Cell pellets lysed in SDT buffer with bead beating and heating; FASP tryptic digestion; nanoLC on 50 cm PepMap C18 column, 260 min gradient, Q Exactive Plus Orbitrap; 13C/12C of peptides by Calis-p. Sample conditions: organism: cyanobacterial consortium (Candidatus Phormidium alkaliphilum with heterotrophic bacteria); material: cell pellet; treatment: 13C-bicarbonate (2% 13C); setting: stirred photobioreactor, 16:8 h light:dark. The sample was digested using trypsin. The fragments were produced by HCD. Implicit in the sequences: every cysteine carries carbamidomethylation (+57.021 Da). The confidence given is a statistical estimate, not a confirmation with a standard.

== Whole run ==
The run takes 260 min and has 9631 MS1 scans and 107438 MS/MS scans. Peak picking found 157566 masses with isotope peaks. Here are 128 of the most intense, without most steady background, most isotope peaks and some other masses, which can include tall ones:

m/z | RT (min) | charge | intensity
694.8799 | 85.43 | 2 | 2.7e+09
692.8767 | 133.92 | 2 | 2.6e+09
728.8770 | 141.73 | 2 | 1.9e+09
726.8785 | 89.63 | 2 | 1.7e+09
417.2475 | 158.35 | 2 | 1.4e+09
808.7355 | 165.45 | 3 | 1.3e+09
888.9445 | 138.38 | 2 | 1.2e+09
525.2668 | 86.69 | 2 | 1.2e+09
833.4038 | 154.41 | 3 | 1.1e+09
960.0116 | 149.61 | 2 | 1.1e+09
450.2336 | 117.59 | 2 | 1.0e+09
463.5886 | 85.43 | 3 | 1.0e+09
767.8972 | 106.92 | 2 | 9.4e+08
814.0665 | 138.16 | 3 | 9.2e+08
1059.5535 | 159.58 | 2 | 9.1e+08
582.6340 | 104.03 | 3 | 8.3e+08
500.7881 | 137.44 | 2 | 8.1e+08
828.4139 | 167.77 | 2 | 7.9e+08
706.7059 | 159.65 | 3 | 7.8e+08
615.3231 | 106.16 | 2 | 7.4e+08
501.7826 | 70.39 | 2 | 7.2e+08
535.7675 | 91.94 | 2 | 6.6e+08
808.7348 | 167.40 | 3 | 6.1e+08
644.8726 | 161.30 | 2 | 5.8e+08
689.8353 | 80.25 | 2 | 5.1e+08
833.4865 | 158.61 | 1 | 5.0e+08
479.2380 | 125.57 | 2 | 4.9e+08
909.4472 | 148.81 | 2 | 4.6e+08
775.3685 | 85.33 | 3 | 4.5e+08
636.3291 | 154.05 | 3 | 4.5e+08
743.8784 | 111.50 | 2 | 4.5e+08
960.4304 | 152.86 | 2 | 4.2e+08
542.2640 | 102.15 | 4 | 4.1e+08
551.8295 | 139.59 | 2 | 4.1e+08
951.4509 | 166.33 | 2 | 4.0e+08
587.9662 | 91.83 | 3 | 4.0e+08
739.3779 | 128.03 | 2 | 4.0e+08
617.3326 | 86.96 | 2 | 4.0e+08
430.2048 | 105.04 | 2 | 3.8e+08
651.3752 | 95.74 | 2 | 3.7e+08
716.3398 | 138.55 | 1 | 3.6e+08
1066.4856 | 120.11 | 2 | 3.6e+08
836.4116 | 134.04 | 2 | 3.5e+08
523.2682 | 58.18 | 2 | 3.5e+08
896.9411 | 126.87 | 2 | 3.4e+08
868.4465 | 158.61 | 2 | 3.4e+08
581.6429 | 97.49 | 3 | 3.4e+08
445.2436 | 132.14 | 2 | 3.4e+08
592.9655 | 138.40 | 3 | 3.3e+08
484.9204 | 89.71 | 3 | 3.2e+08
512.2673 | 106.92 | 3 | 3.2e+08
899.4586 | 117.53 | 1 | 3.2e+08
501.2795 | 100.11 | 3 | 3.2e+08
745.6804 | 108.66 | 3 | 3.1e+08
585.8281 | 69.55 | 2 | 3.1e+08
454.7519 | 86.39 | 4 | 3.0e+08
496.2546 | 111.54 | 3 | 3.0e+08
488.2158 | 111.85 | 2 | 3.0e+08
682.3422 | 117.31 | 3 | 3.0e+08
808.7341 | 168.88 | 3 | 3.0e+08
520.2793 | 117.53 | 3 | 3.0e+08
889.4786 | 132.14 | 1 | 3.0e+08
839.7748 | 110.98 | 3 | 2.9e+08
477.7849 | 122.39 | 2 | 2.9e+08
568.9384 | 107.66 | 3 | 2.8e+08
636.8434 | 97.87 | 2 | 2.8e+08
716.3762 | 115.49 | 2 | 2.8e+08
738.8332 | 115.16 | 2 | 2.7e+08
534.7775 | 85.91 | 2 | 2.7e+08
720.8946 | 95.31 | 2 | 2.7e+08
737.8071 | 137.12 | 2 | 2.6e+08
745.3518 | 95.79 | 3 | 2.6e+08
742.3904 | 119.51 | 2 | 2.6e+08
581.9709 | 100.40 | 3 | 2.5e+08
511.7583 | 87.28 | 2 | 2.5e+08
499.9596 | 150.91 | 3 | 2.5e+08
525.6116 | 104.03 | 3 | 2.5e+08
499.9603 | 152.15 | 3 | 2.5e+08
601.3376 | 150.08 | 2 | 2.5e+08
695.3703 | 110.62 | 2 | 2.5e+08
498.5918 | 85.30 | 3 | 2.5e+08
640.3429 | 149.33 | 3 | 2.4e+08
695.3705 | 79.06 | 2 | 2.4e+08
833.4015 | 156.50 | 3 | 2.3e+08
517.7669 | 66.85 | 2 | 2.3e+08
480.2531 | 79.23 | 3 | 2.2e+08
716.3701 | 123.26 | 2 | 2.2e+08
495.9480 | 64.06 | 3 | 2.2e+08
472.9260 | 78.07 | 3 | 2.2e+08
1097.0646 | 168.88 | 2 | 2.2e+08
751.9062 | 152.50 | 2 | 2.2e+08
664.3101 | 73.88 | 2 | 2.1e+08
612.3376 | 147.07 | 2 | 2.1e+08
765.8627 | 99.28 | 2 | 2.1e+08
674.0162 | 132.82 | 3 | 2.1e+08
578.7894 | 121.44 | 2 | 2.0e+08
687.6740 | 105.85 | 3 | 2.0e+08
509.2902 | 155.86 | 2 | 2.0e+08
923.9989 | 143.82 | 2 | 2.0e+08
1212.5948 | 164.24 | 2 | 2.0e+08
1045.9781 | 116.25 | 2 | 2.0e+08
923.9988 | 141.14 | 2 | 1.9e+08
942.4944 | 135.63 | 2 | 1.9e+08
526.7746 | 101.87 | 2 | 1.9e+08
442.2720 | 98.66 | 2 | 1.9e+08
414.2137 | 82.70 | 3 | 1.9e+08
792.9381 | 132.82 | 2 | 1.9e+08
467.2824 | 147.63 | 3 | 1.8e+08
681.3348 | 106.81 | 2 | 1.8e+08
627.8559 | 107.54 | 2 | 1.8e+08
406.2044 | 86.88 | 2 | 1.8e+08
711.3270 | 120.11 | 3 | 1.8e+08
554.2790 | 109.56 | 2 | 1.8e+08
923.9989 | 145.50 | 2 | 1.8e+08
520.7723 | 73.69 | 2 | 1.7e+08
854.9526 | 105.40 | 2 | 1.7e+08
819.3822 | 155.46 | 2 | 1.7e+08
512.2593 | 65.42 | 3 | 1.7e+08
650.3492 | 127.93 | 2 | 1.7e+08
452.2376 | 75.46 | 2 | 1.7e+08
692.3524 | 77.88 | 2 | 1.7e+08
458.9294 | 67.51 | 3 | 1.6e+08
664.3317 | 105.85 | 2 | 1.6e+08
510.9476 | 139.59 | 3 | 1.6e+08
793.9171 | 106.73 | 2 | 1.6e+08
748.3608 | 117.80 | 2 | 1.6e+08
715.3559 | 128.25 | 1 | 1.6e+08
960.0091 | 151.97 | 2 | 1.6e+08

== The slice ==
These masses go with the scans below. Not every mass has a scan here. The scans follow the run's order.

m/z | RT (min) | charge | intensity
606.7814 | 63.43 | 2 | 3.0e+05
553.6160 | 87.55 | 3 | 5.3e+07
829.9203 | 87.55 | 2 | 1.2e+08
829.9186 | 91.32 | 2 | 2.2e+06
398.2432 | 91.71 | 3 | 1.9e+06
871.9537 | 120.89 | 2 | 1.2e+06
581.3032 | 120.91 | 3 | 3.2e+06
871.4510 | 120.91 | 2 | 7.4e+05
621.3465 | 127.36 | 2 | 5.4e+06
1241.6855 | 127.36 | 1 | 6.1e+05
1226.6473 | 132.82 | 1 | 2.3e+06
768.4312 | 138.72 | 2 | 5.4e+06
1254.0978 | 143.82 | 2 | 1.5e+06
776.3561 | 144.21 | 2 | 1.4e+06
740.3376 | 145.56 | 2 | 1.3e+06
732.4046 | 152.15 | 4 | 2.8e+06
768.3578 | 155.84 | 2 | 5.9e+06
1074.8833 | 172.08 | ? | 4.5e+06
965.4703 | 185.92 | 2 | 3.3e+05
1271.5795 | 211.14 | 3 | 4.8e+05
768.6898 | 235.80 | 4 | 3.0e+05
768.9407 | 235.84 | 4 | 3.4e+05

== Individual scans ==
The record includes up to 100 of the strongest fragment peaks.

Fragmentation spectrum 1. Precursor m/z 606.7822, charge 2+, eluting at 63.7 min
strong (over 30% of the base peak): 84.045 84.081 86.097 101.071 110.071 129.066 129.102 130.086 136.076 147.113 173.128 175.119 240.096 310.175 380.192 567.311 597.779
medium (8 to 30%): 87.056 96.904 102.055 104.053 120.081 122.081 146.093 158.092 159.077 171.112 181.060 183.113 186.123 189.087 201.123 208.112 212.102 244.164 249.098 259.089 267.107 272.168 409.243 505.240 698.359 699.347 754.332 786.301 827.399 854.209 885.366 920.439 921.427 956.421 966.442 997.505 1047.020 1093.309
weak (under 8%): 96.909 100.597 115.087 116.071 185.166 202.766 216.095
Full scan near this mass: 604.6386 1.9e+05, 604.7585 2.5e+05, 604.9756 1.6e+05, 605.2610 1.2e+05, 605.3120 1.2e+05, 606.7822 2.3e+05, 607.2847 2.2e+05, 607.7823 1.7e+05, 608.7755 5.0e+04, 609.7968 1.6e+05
What each peak is: y1 = 147.113; y2 = 310.175; y3 = 409.243; y5 = 567.311; y6 = 698.359; y7 = 827.399; y8 = 956.421; y1-H2O = 129.102; y1-NH3 = 130.086; b2-NH3 = 240.096; b7-H2O = 786.301; b8-H2O = 885.366; a1 = 101.071; parent-H2O(2+) = 597.779; E-H2O immonium = 84.045; K-NH3 immonium = 84.081; E immonium = 102.055; M immonium = 104.053; Y immonium = 136.076
Matches:
1. QQEEMSAVYK 99%

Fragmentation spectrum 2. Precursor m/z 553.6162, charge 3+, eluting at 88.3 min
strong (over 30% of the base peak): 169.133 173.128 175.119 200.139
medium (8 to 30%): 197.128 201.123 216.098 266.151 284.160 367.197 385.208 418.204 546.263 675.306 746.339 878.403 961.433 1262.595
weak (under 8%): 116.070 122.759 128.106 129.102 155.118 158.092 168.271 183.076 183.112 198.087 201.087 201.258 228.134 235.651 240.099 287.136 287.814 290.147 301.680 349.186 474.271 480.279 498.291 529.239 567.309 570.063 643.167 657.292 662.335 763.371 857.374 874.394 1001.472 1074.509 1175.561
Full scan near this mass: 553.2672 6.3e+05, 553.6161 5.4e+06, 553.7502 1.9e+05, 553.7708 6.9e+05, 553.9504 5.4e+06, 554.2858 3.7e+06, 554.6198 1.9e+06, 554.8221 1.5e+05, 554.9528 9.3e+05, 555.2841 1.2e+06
What each peak is: y1 = 175.119; y2 = 290.147; y3 = 418.204; y4 = 546.263; y5 = 675.306; y6 = 746.339; y7 = 874.394; y8 = 961.433; y9 = 1074.509; y10 = 1175.561; y11 = 1262.595; b2 = 201.123; y1-NH3 = 158.092; y4-NH3 = 529.239; y5-H2O = 657.292; y7-NH3 = 857.374; b2-H2O = 183.112; b6-H2O = 567.309; a2 = 173.128; internal VP-CO = 169.133; internal AE-H2O = 183.076; internal VP = 197.128; internal SQ-H2O = 198.087; internal AE = 201.087; internal SQ = 216.098; internal PVS-H2O = 266.151; internal PVS = 284.160; internal SQA = 287.136; internal PVST = 385.208; internal PVSTI = 498.291
Matches:
1. TVPVSTISQAEQQDR 99%

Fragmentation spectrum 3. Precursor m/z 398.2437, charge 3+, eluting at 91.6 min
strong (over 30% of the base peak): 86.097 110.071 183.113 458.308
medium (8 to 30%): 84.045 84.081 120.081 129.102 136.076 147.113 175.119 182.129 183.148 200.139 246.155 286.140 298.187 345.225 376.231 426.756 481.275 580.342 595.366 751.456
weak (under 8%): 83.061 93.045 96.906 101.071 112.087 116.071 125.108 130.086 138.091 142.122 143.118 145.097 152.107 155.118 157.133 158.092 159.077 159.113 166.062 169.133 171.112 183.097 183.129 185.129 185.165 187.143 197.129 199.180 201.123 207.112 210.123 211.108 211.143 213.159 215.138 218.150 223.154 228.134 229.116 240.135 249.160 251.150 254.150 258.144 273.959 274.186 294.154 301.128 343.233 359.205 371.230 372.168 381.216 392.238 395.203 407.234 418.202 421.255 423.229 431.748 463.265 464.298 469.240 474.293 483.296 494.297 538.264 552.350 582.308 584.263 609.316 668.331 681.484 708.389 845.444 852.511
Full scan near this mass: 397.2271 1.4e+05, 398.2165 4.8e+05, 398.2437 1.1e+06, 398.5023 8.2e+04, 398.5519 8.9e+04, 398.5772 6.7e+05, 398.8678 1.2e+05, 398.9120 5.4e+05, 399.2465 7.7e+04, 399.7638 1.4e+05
What each peak is: y1 = 175.119; y2 = 274.186; y3 = 345.225; y4 = 458.308; y5 = 595.366; y5(2+) = 298.187; y7 = 751.456; y7(2+) = 376.231; y8 = 852.511; y8(2+) = 426.756; y9(2+) = 483.296; b2 = 228.134; y1-NH3 = 158.092; y9-H2O(2+) = 474.293; b2-H2O = 210.123; b2-NH3 = 211.108; b5-H2O = 481.275; b6-H2O = 580.342; b7-H2O(2+) = 359.205; a1 = 101.071; a2 = 200.139; parent-H2O(3+) = 392.238; internal AV-CO = 143.118; internal LA-CO = 157.133; internal TG = 159.077; internal AV = 171.112; internal LA = 185.129; internal VL-CO = 185.165; internal LT-CO = 187.143; internal LT-H2O = 197.129; internal VL = 213.159; internal LT = 215.138; internal HL-CO = 223.154; internal TGV-H2O = 240.135; internal HL = 251.150; internal TGV = 258.144; internal GVH = 294.154; internal VLTG = 371.230; internal TGVH = 395.203; internal VHLA = 421.255; Q-NH3 immonium = 84.045; L/I immonium = 86.097; H immonium = 110.071; R-NH3 immonium = 112.087
Matches:
1. QVLTGVHLAVR 99%

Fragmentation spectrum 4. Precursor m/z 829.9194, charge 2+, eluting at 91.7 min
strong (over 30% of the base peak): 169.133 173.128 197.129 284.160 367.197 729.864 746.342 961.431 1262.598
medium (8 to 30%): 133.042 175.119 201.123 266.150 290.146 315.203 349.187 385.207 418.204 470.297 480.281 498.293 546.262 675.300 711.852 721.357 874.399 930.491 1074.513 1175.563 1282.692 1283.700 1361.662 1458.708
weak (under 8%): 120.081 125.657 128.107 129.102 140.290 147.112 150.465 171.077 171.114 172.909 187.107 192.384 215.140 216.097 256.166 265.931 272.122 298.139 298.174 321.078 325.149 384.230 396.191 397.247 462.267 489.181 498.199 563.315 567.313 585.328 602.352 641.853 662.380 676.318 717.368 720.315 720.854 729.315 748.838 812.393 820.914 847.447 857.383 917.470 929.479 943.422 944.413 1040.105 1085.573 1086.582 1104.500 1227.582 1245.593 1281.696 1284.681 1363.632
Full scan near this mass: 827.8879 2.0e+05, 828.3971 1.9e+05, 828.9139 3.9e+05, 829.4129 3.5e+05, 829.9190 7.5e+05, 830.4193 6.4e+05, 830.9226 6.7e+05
The same neutral mass as scan 2, at another charge, but 3 min later. Recurring here: scan 2's y4, y5, y6, y7, y8, y9, y10 and y11.
What each peak is: y1 = 175.119; y2 = 290.146; y3 = 418.204; y4 = 546.262; y5 = 675.300; y6 = 746.342; y7 = 874.399; y8 = 961.431; y9 = 1074.513; y10 = 1175.563; y11 = 1262.598; y12 = 1361.662; y13 = 1458.708; y13(2+) = 729.864; b2 = 201.123; b3 = 298.174; b4 = 397.247; b6 = 585.328; y6-NH3 = 729.315; y7-NH3 = 857.383; y8-H2O = 943.422; y8-NH3 = 944.413; y13-H2O(2+) = 720.854; y13-NH3(2+) = 721.357; b6-H2O = 567.313; a2 = 173.128; parent-H2O(2+) = 820.914; internal VP-CO = 169.133; internal VS = 187.107; internal VP = 197.129; internal TI = 215.140; internal SQ = 216.097; internal PVS-H2O = 266.150; internal PVS = 284.160; internal PVST = 385.207; internal PVSTI = 498.293
Matches:
1. TVPVSTISQAEQQDR 99%

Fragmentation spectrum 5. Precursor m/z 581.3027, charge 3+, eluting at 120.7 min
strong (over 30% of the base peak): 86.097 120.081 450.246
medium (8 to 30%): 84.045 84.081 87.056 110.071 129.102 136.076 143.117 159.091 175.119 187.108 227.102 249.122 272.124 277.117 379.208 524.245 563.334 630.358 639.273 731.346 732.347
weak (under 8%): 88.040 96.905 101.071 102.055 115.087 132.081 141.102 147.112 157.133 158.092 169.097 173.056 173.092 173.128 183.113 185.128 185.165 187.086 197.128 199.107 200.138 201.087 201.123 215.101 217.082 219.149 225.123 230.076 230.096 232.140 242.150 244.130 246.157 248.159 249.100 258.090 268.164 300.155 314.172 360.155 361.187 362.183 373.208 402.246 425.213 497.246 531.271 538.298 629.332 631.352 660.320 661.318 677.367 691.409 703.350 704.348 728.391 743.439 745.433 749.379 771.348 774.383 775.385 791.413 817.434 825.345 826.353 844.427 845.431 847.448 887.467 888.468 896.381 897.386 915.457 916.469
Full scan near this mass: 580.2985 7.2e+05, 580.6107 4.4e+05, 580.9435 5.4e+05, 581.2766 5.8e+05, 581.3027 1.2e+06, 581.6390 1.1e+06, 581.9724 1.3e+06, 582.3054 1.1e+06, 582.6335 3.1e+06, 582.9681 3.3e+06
What each peak is: y1 = 175.119; y2 = 232.140; y3 = 379.208; y4 = 450.246; y5 = 563.334; y6 = 677.367; y7 = 791.413; b2 = 173.056; b3 = 272.124; y1-NH3 = 158.092; y3-NH3 = 362.183; y7-NH3 = 774.383; y8-NH3 = 887.467; b15-H2O(2+) = 775.385; a1 = 88.040; a3 = 244.130; internal LA-CO = 157.133; internal LA = 185.128; internal IQ = 242.150; Q-NH3 immonium = 84.045; L/I immonium = 86.097; N immonium = 87.056; Q immonium = 101.071; H immonium = 110.071; F immonium = 120.081
Matches:
1. DGVIQHSTINNLAFGR 99%

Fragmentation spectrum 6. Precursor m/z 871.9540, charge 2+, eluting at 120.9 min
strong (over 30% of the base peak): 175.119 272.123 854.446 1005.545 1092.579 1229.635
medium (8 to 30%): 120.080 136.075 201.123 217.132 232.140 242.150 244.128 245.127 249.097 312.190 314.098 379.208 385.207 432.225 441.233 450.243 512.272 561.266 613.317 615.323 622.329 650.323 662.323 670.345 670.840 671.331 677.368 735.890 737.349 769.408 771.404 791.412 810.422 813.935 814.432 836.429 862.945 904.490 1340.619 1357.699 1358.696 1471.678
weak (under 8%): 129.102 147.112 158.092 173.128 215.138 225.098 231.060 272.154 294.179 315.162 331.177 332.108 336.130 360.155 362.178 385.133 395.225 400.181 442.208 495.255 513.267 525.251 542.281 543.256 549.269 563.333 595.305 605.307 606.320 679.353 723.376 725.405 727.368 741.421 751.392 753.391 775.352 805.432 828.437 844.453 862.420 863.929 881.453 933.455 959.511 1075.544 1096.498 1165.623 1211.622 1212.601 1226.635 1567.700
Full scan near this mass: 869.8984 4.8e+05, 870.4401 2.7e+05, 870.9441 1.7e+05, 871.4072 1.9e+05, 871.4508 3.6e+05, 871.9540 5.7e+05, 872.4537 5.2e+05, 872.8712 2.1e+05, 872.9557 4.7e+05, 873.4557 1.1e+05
What each peak is: y1 = 175.119; y2 = 232.140; y3 = 379.208; y4 = 450.243; y5 = 563.333; y6 = 677.368; y7 = 791.412; y8 = 904.490; y9 = 1005.545; y10 = 1092.579; y11 = 1229.635; y11(2+) = 615.323; y12 = 1357.699; y12(2+) = 679.353; y13(2+) = 735.890; y15(2+) = 813.935; b3 = 272.123; b4 = 385.207; b5 = 513.267; b6 = 650.323; b7 = 737.349; y1-NH3 = 158.092; y3-NH3 = 362.178; y10-NH3 = 1075.544; y11-H2O = 1211.622; y11-NH3 = 1212.601; y11-H2O(2+) = 606.320; y12-H2O(2+) = 670.345; y12-NH3(2+) = 670.840; y13-NH3(2+) = 727.368; y15-NH3(2+) = 805.432; b5-H2O = 495.255; a3 = 244.128; a6 = 622.329; parent-NH3(2+) = 862.945; internal TI = 215.138; internal HS = 225.098; internal IQ = 242.150; F immonium = 120.080; y15(2+) isotope = 814.432; y12 isotope = 1358.696
Matches:
1. DGVIQHSTINNLAFGR via the M+1 peak 99%

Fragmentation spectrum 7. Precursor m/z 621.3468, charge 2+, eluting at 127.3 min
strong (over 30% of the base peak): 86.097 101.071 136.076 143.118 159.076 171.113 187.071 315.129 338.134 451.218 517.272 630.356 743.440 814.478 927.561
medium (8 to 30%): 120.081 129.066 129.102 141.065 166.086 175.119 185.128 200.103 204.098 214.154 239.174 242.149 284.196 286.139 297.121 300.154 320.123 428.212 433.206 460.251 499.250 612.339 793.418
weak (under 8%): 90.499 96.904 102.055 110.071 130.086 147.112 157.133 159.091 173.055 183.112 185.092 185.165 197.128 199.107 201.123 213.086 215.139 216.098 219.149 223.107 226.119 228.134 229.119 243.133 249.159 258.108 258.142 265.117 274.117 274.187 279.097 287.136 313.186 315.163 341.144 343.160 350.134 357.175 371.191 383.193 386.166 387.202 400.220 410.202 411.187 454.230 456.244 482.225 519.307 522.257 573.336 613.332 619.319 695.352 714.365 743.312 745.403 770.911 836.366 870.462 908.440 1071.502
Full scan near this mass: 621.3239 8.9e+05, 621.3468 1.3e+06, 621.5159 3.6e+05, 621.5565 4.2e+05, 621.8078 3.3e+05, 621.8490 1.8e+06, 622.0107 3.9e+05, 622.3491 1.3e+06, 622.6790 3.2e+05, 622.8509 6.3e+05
What each peak is: y1 = 175.119; y5 = 517.272; y6 = 630.356; y7 = 743.440; y8 = 814.478; y9 = 927.561; b2 = 187.071; b3 = 315.129; b4 = 428.212; b5 = 499.250; b6 = 612.339; y6-NH3 = 613.332; y10-H2O(2+) = 519.307; b3-H2O = 297.121; b4-H2O = 410.202; b4-NH3 = 411.187; b5-NH3 = 482.225; a2 = 159.076; a3 = 287.136; a4 = 400.220; internal IA-CO = 157.133; internal PS = 185.092; internal IA = 185.128; internal AQ = 200.103; internal QI-CO = 214.154; internal QI = 242.149; internal AQI = 313.186; internal PSAS = 343.160; L/I immonium = 86.097; Q immonium = 101.071
Matches:
1. DAQIAIIPSASR 99%

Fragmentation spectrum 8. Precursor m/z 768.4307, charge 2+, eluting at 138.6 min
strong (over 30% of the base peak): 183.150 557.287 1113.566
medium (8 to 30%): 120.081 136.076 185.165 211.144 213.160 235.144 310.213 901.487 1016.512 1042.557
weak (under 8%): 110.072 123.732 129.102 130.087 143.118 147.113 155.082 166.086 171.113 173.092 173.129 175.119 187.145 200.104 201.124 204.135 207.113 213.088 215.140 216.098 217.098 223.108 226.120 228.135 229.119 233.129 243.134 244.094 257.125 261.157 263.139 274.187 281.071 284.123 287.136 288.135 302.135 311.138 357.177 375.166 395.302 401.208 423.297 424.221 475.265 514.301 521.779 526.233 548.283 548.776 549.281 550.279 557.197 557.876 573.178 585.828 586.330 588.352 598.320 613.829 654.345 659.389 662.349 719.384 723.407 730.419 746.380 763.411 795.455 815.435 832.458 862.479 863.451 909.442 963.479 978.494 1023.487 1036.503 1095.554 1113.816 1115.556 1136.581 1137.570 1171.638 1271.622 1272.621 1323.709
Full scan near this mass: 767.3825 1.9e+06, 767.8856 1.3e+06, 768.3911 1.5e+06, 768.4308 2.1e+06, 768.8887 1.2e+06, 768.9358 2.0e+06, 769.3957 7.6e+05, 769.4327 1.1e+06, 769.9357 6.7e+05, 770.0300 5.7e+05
What each peak is: y1 = 175.119; y2 = 274.187; y4 = 475.265; y5 = 588.352; y6 = 659.389; y7 = 730.419; y9 = 901.487; y10 = 1016.512; y11 = 1113.566; y11(2+) = 557.287; y12(2+) = 613.829; y13 = 1323.709; y13(2+) = 662.349; b2 = 213.160; b3 = 310.213; b4 = 423.297; y11-H2O = 1095.554; y11-H2O(2+) = 548.283; y11-NH3(2+) = 548.776; a2 = 185.165; a4 = 395.302; internal IS-CO = 173.129; internal LP-CO = 183.150; internal IS = 201.124; internal LP = 211.144; internal PN[+0.9840] = 213.088; internal NAA = 257.125
Matches:
1. VLPIPN[+0.9840]GNAAISNVR 99%

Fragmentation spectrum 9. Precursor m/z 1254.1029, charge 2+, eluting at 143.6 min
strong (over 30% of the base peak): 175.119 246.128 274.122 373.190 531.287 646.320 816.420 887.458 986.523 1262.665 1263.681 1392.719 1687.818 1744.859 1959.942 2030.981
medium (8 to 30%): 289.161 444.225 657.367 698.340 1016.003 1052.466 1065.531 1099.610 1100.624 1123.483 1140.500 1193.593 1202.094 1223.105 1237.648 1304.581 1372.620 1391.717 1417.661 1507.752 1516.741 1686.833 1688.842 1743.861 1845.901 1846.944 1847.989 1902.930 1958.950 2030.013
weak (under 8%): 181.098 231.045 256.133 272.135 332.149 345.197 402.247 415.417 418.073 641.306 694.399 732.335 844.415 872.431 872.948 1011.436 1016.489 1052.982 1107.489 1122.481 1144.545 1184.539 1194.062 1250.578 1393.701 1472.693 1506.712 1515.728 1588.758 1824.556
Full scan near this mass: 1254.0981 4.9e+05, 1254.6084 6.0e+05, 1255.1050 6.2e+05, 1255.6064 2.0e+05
What each peak is: none made
Matches: no peptide assigned

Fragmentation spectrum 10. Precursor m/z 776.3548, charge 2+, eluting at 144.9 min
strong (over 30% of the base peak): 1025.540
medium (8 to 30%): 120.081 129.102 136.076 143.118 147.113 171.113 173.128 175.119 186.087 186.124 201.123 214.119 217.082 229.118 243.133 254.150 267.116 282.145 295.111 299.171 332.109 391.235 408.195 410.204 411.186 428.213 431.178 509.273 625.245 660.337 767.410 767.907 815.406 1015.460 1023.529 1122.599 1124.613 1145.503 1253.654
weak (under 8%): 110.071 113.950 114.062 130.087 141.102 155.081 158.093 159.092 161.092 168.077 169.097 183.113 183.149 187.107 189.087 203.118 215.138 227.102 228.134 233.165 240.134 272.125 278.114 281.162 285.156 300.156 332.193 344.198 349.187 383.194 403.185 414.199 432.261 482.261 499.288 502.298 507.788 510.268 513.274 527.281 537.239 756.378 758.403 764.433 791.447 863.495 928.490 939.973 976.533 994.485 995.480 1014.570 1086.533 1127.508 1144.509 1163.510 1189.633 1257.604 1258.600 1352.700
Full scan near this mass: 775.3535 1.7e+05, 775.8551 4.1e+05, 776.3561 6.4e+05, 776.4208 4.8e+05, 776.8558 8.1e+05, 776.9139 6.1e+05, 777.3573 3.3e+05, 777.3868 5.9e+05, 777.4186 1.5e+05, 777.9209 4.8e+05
What each peak is: y1 = 147.113; y3 = 391.235; y6 = 660.337; y9 = 1015.460; y10 = 1144.509; y11 = 1257.604; b2 = 295.111; b3 = 408.195; b4 = 537.239; y1-H2O = 129.102; y1-NH3 = 130.087; b3-CH4SO = 344.198; a2 = 267.116; F immonium = 120.081; y10 isotope = 1145.503; y11 isotope = 1258.600
Matches:
1. M[+15.9949]FIEPEEPGDPFK 99%

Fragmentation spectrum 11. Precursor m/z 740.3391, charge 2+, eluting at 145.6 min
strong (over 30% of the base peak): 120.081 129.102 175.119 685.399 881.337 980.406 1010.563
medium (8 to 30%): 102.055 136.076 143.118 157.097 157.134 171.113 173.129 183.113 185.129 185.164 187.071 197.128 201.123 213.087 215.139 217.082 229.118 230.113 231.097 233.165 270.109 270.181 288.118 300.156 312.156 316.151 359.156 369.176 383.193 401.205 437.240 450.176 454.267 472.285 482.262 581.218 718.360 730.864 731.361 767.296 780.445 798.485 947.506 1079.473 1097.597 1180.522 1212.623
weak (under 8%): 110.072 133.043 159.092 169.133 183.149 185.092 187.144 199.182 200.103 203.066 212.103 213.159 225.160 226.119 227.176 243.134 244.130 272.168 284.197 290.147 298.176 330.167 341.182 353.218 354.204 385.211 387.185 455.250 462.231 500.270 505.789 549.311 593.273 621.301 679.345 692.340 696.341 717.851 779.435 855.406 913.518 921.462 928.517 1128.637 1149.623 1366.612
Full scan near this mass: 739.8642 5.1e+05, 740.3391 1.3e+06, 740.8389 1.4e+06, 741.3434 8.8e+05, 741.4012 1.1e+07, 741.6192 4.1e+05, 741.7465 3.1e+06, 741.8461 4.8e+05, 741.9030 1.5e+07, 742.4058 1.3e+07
What each peak is: y1 = 175.119; y2 = 290.147; y3 = 450.176; y4 = 581.218; y5 = 767.296; y6 = 881.337; y7 = 980.406; y8 = 1079.473; y9 = 1180.522; b2 = 171.113; b3 = 300.156; b4 = 401.205; b5 = 500.270; b4-H2O = 383.193; b5-H2O = 482.262; a2 = 143.118; internal GET-H2O = 270.109; internal GET = 288.118; internal ETV-H2O = 312.156; internal ETV = 330.167; internal GETV = 387.185; E immonium = 102.055; C(cam) immonium = 133.043; W immonium = 159.092
Matches:
1. LGETVVNWMCDR 99%

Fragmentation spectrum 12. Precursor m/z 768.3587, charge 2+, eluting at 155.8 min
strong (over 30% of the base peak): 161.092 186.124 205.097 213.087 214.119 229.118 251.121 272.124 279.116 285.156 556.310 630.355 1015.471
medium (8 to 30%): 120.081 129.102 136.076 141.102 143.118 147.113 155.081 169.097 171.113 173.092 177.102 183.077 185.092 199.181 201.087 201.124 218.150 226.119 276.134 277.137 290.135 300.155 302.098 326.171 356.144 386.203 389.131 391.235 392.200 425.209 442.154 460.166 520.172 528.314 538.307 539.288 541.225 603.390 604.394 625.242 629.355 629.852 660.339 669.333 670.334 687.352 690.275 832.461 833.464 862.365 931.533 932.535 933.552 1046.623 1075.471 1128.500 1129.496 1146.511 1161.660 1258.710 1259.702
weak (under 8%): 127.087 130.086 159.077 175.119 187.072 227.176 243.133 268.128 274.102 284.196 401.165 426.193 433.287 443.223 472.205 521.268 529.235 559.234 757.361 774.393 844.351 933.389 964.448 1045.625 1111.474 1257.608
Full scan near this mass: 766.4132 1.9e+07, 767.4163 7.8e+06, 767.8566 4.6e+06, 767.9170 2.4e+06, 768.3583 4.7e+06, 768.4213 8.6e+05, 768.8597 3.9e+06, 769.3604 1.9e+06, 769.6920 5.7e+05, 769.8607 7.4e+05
Relative to scan 10, the neutral mass is about 15.99 Da lighter. Shared peaks include that scan's y1, y3, y6, y9 and y11. Shifted by that mass: scan 10's b2 to 279.116, b3 to 392.200.
What each peak is: y1 = 147.113; y3 = 391.235; y6 = 660.339; y9 = 1015.471; y11 = 1257.608; b2 = 279.116; b3 = 392.200; y1-H2O = 129.102; y1-NH3 = 130.086; a2 = 251.121; F immonium = 120.081
Matches:
1. MFIEPEEPGDPFK 90%

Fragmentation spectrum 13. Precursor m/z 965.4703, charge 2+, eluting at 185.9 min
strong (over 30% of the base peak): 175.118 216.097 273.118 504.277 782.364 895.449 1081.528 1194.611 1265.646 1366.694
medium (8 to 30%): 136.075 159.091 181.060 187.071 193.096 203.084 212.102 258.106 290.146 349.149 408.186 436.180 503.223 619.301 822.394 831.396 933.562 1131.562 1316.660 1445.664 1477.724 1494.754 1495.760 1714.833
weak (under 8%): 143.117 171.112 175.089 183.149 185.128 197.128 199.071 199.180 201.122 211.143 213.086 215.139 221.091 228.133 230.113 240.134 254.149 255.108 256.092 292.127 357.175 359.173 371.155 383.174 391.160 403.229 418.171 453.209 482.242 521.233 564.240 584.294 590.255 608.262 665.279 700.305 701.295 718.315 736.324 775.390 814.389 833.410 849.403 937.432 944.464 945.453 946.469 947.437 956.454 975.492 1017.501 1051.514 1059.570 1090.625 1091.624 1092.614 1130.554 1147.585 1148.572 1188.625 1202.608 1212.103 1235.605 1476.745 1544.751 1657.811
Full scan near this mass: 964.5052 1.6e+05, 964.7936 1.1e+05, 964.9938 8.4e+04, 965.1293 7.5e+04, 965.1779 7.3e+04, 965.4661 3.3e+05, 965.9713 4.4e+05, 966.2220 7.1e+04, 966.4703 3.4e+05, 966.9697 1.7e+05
What each peak is: y1 = 175.118; y2 = 290.146; y3 = 403.229; y4 = 504.277; y5 = 619.301; y6 = 782.364; y7 = 895.449; y8 = 1081.528; y9 = 1194.611; y10 = 1265.646; y11 = 1366.694; y12 = 1494.754; y13 = 1657.811; y14 = 1714.833; b2 = 216.097; b3 = 273.118; b4 = 436.180; b5 = 564.240; b7 = 736.324; b8 = 849.403; b10 = 1148.572; y12-H2O = 1476.745; y12-NH3 = 1477.724; b2-NH3 = 199.071; b3-H2O = 255.108; b3-NH3 = 256.092; b4-H2O = 418.171; b7-H2O = 718.315; b8-H2O = 831.396; b10-H2O = 1130.554; a4 = 408.186; parent-H2O(2+) = 956.454; internal AL = 185.128; internal GY-CO = 193.096; internal TI-H2O = 197.128; internal QT-H2O = 212.102; internal TI = 215.139; internal GY = 221.091; internal QT = 230.113; internal YQ = 292.127; internal QGY = 349.149; Y immonium = 136.075; W immonium = 159.091; y12 isotope = 1495.760
Matches:
1. SQGYQTALWLYDTIDR 99%

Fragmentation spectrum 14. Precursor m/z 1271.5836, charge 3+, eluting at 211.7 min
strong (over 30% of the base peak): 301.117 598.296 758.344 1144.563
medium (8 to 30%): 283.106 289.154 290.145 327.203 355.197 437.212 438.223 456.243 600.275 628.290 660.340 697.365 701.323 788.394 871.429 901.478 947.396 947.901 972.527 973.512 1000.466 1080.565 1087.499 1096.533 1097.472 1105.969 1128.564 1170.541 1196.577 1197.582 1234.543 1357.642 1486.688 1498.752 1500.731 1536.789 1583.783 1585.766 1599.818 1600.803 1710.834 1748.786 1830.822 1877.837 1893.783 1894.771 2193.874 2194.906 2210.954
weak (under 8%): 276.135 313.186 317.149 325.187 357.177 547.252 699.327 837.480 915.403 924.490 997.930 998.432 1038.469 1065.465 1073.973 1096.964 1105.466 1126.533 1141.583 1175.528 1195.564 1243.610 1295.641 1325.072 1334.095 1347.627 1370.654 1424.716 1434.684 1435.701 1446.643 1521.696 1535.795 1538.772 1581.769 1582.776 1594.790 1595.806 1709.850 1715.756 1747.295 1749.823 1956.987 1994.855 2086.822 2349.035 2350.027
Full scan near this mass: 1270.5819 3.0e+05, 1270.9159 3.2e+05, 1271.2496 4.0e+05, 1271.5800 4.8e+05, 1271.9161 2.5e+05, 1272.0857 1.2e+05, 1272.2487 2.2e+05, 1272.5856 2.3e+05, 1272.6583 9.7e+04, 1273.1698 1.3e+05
What each peak is: none made
Matches: none found

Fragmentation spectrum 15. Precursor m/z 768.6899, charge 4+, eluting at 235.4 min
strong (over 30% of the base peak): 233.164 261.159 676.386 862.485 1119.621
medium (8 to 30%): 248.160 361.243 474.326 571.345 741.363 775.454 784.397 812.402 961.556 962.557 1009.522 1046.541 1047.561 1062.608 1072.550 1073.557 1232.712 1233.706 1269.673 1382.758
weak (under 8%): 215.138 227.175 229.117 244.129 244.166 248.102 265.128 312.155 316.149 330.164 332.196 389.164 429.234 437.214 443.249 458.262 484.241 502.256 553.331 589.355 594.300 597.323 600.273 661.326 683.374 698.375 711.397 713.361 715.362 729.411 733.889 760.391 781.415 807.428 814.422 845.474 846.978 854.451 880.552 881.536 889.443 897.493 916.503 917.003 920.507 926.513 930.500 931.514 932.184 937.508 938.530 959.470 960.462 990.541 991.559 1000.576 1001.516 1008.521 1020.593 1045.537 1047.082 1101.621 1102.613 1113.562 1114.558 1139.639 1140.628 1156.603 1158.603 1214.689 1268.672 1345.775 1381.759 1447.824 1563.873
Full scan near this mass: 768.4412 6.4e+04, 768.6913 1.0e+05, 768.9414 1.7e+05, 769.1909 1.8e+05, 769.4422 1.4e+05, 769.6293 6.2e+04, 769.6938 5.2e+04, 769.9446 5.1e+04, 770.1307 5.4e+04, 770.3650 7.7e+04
What each peak is: y2 = 248.160; y3 = 361.243; y4 = 474.326; y5 = 589.355; y6 = 676.386; y7 = 775.454; y8 = 862.485; y9 = 961.556; y10 = 1062.608; y11 = 1119.621; y12 = 1232.712; y16(2+) = 845.474; b2 = 261.159; b3 = 332.196; b8 = 854.451; b9 = 1001.516; b10 = 1072.550; b12 = 1268.672; b13 = 1381.759; y5-H2O = 571.345; y11-H2O = 1101.621; y12-H2O = 1214.689; b20-NH3(2+) = 1047.082; b22-H2O(2+) = 1139.639; a2 = 233.164; internal TL = 215.138; internal LL = 227.175; internal DI = 229.117; internal KD = 244.129; internal DTL-H2O = 312.155; internal SDI = 316.149; internal DTL = 330.164; internal SVSD = 389.164; internal SDIL = 429.234; internal DTLL = 443.249; internal IKDT = 458.262; internal PVIKD = 553.331; y9 isotope = 962.557; b10 isotope = 1073.557; y12 isotope = 1233.706; b12 isotope = 1269.673; b13 isotope = 1382.758
Matches:
1. LFANTGIHFAPVIKDTLLGTVSVSDILTK via the M+1 peak 99%

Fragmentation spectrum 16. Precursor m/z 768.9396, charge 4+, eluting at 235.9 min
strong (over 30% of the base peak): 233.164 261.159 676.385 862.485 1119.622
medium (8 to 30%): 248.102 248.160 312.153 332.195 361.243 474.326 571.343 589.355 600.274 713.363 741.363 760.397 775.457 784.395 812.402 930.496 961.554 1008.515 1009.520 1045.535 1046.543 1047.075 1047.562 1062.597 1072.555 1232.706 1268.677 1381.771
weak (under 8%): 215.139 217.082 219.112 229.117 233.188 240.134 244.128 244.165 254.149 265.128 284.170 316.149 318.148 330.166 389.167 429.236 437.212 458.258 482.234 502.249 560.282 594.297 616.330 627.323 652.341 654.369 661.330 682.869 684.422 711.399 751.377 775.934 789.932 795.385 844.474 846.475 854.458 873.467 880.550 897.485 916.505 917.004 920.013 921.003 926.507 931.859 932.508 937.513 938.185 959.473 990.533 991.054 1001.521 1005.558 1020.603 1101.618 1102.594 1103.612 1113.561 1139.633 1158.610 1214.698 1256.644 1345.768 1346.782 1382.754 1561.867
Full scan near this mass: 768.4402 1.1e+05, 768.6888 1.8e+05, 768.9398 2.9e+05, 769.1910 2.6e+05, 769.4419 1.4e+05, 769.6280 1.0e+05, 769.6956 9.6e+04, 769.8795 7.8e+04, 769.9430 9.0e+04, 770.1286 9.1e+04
What each peak is: y2 = 248.160; y3 = 361.243; y4 = 474.326; y5 = 589.355; y6 = 676.385; y7 = 775.457; y8 = 862.485; y9 = 961.554; y10 = 1062.597; y11 = 1119.622; y12 = 1232.706; y15 = 1561.867; y27(3+) = 937.513; b2 = 261.159; b3 = 332.195; b8 = 854.458; b9 = 1001.521; b10 = 1072.555; b12 = 1268.677; b13 = 1381.771; b17(2+) = 920.013; y5-H2O = 571.343; y8-H2O = 844.474; y11-H2O = 1101.618; y11-NH3 = 1102.594; y12-H2O = 1214.698; b13-NH3(2+) = 682.869; b20-NH3(2+) = 1047.075; b22-H2O(2+) = 1139.633; a2 = 233.164; internal TL = 215.139; internal DT = 217.082; internal FA = 219.112; internal DI = 229.117; internal KD = 244.128; internal DTL-H2O = 312.153; internal SDI = 316.149; internal DTL = 330.166; internal SVSD = 389.167; internal SDIL = 429.236; internal IKDT = 458.258
Matches:
1. LFANTGIHFAPVIKDTLLGTVSVSDILTK via the M+2 peak 99%

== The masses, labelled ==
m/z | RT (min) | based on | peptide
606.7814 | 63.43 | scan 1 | QQEEMSAVYK
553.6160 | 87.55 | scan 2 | TVPVSTISQAEQQDR
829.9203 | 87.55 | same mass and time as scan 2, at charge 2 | TVPVSTISQAEQQDR
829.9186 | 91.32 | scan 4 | TVPVSTISQAEQQDR
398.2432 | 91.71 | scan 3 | QVLTGVHLAVR
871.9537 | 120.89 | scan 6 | DGVIQHSTINNLAFGR via the M+1 peak
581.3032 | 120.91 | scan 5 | DGVIQHSTINNLAFGR
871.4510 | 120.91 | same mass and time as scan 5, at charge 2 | DGVIQHSTINNLAFGR
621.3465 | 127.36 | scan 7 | DAQIAIIPSASR
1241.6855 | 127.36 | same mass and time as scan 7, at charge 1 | DAQIAIIPSASR
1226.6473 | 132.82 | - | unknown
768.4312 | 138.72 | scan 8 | VLPIPN[+0.9840]GNAAISNVR
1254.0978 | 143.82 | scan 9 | unknown
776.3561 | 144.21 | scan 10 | M[+15.9949]FIEPEEPGDPFK
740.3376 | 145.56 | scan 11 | LGETVVNWMCDR
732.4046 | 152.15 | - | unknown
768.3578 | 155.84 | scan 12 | MFIEPEEPGDPFK
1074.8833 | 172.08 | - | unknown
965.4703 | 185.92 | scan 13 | SQGYQTALWLYDTIDR
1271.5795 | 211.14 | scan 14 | unknown
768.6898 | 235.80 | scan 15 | LFANTGIHFAPVIKDTLLGTVSVSDILTK via the M+1 peak
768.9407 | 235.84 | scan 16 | LFANTGIHFAPVIKDTLLGTVSVSDILTK via the M+2 peak